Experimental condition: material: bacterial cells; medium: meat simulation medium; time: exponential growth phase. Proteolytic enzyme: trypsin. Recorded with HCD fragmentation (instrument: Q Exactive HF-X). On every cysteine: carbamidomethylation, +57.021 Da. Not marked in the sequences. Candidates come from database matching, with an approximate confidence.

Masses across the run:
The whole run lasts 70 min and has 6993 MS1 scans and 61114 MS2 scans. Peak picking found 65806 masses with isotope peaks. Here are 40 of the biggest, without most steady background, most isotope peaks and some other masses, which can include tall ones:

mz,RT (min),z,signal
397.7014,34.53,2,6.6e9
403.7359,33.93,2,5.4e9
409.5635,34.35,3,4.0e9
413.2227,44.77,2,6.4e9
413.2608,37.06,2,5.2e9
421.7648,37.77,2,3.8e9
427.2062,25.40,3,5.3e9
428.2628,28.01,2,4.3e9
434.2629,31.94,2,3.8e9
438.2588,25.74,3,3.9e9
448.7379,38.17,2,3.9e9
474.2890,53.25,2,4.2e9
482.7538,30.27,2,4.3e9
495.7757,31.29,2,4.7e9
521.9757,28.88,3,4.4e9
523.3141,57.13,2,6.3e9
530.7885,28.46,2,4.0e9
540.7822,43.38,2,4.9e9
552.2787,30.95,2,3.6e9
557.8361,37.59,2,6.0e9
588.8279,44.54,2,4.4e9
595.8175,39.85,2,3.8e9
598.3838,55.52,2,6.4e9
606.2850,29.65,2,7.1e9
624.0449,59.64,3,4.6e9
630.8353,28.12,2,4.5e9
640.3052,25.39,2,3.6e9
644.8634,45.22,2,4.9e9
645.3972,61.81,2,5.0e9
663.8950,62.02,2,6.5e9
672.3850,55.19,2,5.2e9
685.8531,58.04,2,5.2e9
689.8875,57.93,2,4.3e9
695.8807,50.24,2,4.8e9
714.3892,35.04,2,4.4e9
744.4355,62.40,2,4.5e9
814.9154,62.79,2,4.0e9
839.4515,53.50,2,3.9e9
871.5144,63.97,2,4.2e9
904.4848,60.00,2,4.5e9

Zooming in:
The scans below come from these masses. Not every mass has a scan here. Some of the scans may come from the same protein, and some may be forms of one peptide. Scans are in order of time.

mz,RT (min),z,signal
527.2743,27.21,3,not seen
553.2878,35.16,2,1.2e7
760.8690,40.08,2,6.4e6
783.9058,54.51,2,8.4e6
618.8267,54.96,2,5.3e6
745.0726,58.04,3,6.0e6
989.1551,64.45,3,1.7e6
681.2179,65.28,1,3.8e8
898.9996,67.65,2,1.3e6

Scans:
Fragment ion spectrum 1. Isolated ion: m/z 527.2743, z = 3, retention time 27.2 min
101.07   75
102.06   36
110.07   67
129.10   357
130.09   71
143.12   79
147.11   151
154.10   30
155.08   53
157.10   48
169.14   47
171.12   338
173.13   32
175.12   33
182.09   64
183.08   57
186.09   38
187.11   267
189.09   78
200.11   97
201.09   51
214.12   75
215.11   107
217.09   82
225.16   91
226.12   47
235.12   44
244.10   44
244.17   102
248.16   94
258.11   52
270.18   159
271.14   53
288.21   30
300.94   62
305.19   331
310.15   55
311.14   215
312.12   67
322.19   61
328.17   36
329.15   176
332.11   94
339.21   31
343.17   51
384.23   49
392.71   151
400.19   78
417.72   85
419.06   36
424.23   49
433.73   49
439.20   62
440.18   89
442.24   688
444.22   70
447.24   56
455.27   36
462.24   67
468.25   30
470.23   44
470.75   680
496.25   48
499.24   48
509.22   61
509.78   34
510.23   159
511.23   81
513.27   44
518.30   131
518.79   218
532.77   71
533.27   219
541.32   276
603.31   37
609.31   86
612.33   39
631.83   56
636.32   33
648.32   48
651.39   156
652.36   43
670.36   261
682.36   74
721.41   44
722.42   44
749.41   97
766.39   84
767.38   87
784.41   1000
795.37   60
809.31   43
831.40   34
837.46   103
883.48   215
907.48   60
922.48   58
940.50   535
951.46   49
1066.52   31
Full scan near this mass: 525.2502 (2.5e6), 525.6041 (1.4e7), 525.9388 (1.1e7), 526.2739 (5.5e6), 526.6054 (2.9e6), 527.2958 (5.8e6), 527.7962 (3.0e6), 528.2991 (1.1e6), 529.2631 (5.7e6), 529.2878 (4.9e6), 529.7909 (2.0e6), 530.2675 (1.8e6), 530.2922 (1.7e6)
Proposed peptides: no confident match

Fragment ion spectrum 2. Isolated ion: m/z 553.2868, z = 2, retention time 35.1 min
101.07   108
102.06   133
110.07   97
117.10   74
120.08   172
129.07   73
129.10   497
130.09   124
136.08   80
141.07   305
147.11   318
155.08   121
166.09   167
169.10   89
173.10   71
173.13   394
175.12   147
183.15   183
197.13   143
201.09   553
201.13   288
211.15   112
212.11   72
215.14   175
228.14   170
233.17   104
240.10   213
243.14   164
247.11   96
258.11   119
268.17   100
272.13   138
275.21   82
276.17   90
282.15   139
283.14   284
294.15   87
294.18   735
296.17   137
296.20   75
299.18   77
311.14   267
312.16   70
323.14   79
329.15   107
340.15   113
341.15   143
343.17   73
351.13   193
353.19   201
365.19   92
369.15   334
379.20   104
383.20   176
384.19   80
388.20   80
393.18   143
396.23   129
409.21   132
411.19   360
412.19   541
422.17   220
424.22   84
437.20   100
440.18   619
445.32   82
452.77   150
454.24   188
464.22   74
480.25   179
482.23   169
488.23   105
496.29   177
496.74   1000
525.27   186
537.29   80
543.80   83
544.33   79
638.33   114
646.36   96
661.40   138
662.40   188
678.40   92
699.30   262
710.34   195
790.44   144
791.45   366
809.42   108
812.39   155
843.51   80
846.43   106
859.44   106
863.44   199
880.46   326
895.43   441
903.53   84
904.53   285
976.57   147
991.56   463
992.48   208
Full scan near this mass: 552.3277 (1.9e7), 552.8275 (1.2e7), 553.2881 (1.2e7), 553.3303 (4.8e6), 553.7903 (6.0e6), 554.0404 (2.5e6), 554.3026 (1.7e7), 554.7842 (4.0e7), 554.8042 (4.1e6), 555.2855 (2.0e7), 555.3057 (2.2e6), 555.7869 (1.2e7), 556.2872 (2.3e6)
Proposed peptides:
* LPGQTEADFK (prob. 99%)
Fragment assignments:
* 101.07 = imm Q
* 102.06 = imm E
* 120.08 = imm F
* 129.10 = y1-H2O
* 130.09 = y1-NH3
* 147.11 = y1
* 183.15 = a2
* 211.15 = b2
* 268.17 = b3
* 276.17 = y2-H2O
* 283.14 = int(PGQ)
* 294.18 = y2
* 379.20 = b4-NH3
* 384.19 = int(PGQT)
* 396.23 = b4
* 409.21 = y3
* 411.19 = y7-NH3 2+
* 480.25 = y4
* 488.23 = y9-NH3 2+
* 496.74 = y9 2+
* 710.34 = y6
* 812.39 = b8
* 895.43 = y8
* 992.48 = y9
Likely interfering peptide: ISIETDGLKK, 2+, precursor 552.33. Ions: b2 201.13, y2 275.21, y4 445.32, y6 661.40, y7 790.44, y8 903.53

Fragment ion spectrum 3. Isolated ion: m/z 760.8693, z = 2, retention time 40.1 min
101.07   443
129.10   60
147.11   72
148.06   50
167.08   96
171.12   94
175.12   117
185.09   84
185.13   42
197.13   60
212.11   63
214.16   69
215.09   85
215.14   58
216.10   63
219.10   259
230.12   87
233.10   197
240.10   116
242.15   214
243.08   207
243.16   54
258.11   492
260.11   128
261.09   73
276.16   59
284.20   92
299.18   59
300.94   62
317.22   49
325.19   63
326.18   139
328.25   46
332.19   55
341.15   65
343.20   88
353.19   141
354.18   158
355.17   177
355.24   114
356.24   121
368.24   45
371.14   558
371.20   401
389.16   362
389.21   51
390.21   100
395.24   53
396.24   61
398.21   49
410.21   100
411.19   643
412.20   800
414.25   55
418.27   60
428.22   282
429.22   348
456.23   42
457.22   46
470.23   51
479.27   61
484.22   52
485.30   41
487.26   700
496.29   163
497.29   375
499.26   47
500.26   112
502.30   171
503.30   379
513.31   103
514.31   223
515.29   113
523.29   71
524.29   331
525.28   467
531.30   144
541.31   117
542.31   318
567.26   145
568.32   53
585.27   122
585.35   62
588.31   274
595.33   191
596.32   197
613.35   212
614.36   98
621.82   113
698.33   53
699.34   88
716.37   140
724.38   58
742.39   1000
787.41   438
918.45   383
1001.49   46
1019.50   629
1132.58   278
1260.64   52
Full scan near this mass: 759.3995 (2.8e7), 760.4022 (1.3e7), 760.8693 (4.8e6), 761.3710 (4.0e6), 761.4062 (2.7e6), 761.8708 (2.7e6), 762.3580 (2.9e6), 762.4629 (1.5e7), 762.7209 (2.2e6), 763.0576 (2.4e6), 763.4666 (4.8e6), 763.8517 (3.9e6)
Proposed peptides:
* EMQLTMAQTPNEK (prob. 99%)
Fragment assignments:
* 101.07 = imm Q
* 129.10 = y1-H2O
* 147.11 = y1
* 233.10 = a2
* 243.08 = b2-H2O
* 261.09 = b2
* 276.16 = y2
* 325.19 = int(QLT-H2O)
* 341.15 = int(PNE)
* 343.20 = int(QLT)
* 371.14 = b3-H2O
* 389.16 = b3
* 390.21 = y3
* 398.21 = int(AQTP)
* 470.23 = y4-NH3
* 487.26 = y4
* 588.31 = y5
* 621.82 = y11-H2O 2+
* 699.34 = y6-NH3
* 716.37 = y6
* 787.41 = y7
* 918.45 = y8
* 1001.49 = y9-H2O
* 1019.50 = y9
* 1132.58 = y10
* 1260.64 = y11

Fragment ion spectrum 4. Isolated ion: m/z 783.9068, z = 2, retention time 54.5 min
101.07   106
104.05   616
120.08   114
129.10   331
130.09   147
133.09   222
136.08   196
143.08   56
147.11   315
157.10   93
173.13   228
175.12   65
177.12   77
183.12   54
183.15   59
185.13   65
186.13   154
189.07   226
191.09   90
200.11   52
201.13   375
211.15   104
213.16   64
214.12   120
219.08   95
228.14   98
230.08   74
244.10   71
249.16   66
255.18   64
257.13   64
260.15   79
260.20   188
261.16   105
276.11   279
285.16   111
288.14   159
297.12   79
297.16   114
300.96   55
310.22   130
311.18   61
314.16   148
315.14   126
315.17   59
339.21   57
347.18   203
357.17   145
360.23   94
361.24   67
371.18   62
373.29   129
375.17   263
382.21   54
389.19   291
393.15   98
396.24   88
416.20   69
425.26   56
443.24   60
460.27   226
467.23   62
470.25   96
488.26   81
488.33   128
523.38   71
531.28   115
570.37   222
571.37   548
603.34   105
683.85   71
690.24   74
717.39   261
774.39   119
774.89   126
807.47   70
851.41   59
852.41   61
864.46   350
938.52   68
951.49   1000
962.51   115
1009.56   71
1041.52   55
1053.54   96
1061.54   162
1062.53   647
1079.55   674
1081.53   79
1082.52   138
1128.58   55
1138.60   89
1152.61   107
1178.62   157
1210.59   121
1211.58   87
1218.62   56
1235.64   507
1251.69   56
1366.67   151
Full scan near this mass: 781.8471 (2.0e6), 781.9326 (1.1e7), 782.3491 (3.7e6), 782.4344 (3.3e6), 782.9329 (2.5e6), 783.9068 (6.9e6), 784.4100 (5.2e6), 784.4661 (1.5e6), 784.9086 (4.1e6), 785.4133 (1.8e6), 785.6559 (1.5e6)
Proposed peptides:
* LSMGVQSFNDDLLK (prob. 99%)
Fragment assignments:
* 101.07 = imm Q
* 104.05 = imm M
* 120.08 = imm F
* 129.10 = y1-H2O
* 130.09 = y1-NH3
* 147.11 = y1
* 157.10 = int(GV)
* 173.13 = a2
* 183.12 = b2-H2O
* 189.07 = int(MG)
* 191.09 = int(SM-CO)
* 201.13 = b2
* 219.08 = int(SM)
* 228.14 = int(VQ)
* 230.08 = int(ND)
* 260.20 = y2
* 276.11 = int(SMG)
* 285.16 = int(GVQ)
* 288.14 = int(MGV)
* 297.16 = int(VQS-H2O)
* 314.16 = b3-H2O
* 315.17 = int(VQS)
* 371.18 = b4-H2O
* 373.29 = y3
* 375.17 = int(SMGV)
* 389.19 = b4
* 416.20 = int(MGVQ)
* 460.27 = a5
* 470.25 = b5-H2O
* 488.26 = b5
* 531.28 = y9-H2O 2+
* 603.34 = y5
* 683.85 = y12 2+
* 717.39 = y6
* 864.46 = y7
* 951.49 = y8
* 1061.54 = y9-H2O
* 1062.53 = y9-NH3
* 1079.55 = y9
* 1178.62 = y10
* 1218.62 = y11-NH3
* 1235.64 = y11
* 1366.67 = y12

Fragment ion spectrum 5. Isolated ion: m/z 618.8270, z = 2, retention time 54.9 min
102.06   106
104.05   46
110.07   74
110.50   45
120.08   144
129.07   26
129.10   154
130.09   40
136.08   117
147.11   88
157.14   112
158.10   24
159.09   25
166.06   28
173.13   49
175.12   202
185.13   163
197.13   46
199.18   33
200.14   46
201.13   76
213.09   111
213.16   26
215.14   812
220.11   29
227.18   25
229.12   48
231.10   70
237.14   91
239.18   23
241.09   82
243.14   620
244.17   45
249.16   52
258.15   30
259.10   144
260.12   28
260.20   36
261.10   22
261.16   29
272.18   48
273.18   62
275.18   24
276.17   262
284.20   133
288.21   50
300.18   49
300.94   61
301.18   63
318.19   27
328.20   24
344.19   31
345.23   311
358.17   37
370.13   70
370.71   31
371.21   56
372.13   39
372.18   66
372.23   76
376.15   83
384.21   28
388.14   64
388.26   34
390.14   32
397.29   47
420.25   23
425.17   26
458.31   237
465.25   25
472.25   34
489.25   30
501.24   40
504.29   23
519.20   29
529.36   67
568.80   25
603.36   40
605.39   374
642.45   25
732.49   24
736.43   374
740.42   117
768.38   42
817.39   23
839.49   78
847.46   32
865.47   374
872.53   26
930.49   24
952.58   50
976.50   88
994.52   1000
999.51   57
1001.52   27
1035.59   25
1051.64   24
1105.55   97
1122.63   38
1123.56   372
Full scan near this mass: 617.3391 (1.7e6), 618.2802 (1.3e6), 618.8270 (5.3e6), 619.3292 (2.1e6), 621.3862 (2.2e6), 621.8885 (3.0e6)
Proposed peptides:
* IEEEMFLGLR (prob. 99%)
Fragment assignments:
* 102.06 = imm E
* 104.05 = imm M
* 120.08 = imm F
* 158.10 = y1-NH3
* 175.12 = y1
* 215.14 = a2
* 231.10 = int(EE-CO)
* 241.09 = int(EE-H2O)
* 243.14 = b2
* 259.10 = int(EE)
* 261.10 = int(EM)
* 261.16 = int(FL)
* 284.20 = int(LGL)
* 288.21 = y2
* 318.19 = int(FLG)
* 328.20 = y3-NH3
* 344.19 = a3
* 345.23 = y3
* 370.13 = int(EEE-H2O)
* 372.18 = b3
* 388.14 = int(EEE)
* 458.31 = y4
* 489.25 = y8-NH3 2+
* 605.39 = y5
* 736.43 = y6
* 847.46 = y7-H2O
* 865.47 = y7
* 976.50 = y8-H2O
* 994.52 = y8
* 1105.55 = y9-H2O
* 1123.56 = y9

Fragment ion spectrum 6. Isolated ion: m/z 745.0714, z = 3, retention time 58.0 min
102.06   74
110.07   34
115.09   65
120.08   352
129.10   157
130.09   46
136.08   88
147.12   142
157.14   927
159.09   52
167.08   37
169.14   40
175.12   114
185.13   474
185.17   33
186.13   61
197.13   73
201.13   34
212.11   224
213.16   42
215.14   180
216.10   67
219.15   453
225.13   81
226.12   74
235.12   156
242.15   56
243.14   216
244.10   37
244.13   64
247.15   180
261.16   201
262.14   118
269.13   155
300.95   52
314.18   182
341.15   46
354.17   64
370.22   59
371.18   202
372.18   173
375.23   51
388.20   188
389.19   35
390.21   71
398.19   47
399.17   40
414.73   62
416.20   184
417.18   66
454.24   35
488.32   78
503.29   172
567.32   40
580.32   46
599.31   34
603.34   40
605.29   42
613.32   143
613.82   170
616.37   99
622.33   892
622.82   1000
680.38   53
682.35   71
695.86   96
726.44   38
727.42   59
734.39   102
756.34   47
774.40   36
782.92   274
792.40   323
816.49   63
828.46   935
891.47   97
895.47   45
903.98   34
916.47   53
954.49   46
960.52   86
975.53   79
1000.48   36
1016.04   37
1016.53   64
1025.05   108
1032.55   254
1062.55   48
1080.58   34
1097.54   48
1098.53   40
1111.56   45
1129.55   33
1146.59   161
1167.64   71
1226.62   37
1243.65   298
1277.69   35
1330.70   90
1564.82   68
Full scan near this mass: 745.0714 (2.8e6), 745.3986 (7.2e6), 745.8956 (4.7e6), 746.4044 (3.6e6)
Proposed peptides:
* ALELELPHYSTYSLILENK (prob. 99%)
Fragment assignments:
* 102.06 = imm E
* 110.07 = imm H
* 129.10 = y1-H2O
* 130.09 = y1-NH3
* 136.08 = imm Y
* 147.12 = y1
* 157.14 = a2
* 185.13 = b2
* 244.13 = y2-NH3
* 261.16 = y2
* 314.18 = b3
* 354.17 = int(ELE-H2O)
* 372.18 = int(ELE)
* 390.21 = y3
* 398.19 = int(PHY)
* 503.29 = y4
* 616.37 = y5
* 734.39 = y12 2+
* 774.40 = y13-NH3 2+
* 782.92 = y13 2+
* 816.49 = y7
* 895.47 = y15-NH3 2+
* 903.98 = y15 2+
* 960.52 = y16 2+
* 1016.04 = y17-H2O 2+
* 1016.53 = y17-NH3 2+
* 1025.05 = y17 2+
* 1167.64 = y10
* 1330.70 = y11
* 1564.82 = y13
Likely interfering peptide: VFPNGFPQDLLDK, 2+, precursor 745.40. Ions: b2 247.15, y2 262.14, y3 375.23, y5 603.34, y7 828.46, y8 975.53, y9 1032.55, y10 1146.59, y11 1243.65

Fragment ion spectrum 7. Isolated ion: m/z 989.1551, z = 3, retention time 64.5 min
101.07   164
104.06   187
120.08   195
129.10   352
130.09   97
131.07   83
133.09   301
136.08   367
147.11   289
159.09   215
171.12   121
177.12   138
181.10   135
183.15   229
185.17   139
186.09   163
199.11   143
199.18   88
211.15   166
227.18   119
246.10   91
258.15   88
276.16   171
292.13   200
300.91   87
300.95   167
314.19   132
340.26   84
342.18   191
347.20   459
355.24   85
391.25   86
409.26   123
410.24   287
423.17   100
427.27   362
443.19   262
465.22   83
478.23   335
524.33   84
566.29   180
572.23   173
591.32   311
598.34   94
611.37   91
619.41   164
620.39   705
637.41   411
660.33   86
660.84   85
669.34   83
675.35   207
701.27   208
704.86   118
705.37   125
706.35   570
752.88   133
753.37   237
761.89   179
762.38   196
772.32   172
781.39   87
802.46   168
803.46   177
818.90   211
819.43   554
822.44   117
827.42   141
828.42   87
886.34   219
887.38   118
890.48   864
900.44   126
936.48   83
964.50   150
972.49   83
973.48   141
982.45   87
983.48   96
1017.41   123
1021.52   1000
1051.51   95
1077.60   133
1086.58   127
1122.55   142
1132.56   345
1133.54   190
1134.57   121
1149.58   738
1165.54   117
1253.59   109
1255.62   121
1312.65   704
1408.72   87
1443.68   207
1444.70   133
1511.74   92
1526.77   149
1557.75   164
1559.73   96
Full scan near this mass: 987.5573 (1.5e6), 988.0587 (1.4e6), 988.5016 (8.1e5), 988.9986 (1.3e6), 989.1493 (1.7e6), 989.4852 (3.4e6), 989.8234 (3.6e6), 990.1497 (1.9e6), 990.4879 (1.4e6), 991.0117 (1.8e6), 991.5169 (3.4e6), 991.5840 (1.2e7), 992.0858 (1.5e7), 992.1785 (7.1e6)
Proposed peptides:
* QGKLPLPTEDEEANMYQMAIDLMAEK (prob. 99%)
Fragment assignments:
* 101.07 = a1
* 104.06 = imm M
* 129.10 = y1-H2O
* 130.09 = y1-NH3
* 136.08 = imm Y
* 147.11 = y1
* 171.12 = int(PT-CO)
* 181.10 = int(PT-H2O)
* 183.15 = int(LP-CO)
* 186.09 = b2
* 199.11 = int(PT)
* 211.15 = int(LP)
* 246.10 = int(NM)
* 258.15 = y2-H2O
* 276.16 = y2
* 292.13 = int(YQ)
* 314.19 = b3
* 347.20 = y3
* 409.26 = b4-H2O
* 410.24 = b4-NH3
* 423.17 = int(MYQ)
* 427.27 = b4
* 443.19 = int(PTED)
* 478.23 = y4
* 524.33 = b5
* 566.29 = y10-H2O 2+
* 591.32 = y5
* 619.41 = b6-H2O
* 620.39 = b6-NH3
* 637.41 = b6
* 660.33 = b12-H2O 2+
* 669.34 = b12 2+
* 701.27 = int(PTEDEE)
* 704.86 = b13 2+
* 706.35 = y6
* 752.88 = b14-H2O 2+
* 753.37 = b14-NH3 2+
* 761.89 = b14 2+
* 762.38 = b14 2+ isotope
* 818.90 = b15-NH3 2+
* 819.43 = y7
* 890.48 = y8
* 983.48 = precursor-NH3 3+
* 1021.52 = y9
* 1132.56 = y10-NH3
* 1149.58 = y10
* 1312.65 = y11
* 1408.72 = b13
* 1443.68 = y12
* 1557.75 = y13

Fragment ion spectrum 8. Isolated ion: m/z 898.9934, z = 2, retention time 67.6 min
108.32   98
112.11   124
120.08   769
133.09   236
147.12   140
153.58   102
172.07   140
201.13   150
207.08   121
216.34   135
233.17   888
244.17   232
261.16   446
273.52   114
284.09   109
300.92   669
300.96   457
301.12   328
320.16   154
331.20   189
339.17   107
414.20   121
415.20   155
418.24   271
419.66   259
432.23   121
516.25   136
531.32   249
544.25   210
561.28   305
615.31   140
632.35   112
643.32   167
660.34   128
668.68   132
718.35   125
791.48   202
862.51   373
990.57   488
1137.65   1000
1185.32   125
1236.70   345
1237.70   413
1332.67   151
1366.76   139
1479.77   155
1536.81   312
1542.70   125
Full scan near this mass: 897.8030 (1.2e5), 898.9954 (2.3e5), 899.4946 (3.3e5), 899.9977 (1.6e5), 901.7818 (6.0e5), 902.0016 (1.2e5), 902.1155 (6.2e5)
Proposed peptides:
* FLGNEVFQAFLLSSPK (prob. 99%)
Fragment assignments:
* 120.08 = imm F
* 147.12 = y1
* 172.07 = int(GN)
* 201.13 = int(LS)
* 233.17 = a2
* 244.17 = y2
* 261.16 = b2
* 301.12 = int(GNE)
* 331.20 = y3
* 414.20 = int(LGNE)
* 415.20 = b4-NH3
* 418.24 = y4
* 432.23 = b4
* 531.32 = y5
* 544.25 = b5-NH3
* 561.28 = b5
* 632.35 = a6
* 643.32 = b6-NH3
* 660.34 = b6
* 791.48 = y7
* 862.51 = y8
* 990.57 = y9
* 1137.65 = y10
* 1236.70 = y11
* 1237.70 = y11 isotope
* 1536.81 = y14

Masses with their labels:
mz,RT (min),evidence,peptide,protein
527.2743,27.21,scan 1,not assigned,-
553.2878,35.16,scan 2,LPGQTEADFK,Heme chaperone HemW (A0A7Z8CYW0)
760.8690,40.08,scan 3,EMQLTMAQTPNEK,Heme chaperone HemW (A0A7Z8CYW0)
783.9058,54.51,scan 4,LSMGVQSFNDDLLK,Heme chaperone HemW (A0A7Z8CYW0)
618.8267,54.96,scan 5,IEEEMFLGLR,Heme chaperone HemW (A0A7Z8CYW0)
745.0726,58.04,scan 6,ALELELPHYSTYSLILENK,Heme chaperone HemW (A0A7Z8CYW0)
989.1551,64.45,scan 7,QGKLPLPTEDEEANMYQMAIDLMAEK,Heme chaperone HemW (A0A7Z8CYW0)
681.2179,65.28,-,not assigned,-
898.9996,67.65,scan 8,FLGNEVFQAFLLSSPK,Heme chaperone HemW (A0A7Z8CYW0)

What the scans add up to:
- Scans 2, 3, 4, 5, 6, 7 and 8: 7 peptides of Heme chaperone HemW (CKN69_09510, A0A7Z8CYW0). These scans cover residues 40-52, 115-128, 162-171, 177-195, 204-229, 306-315 and 365-380 of its 380 residues.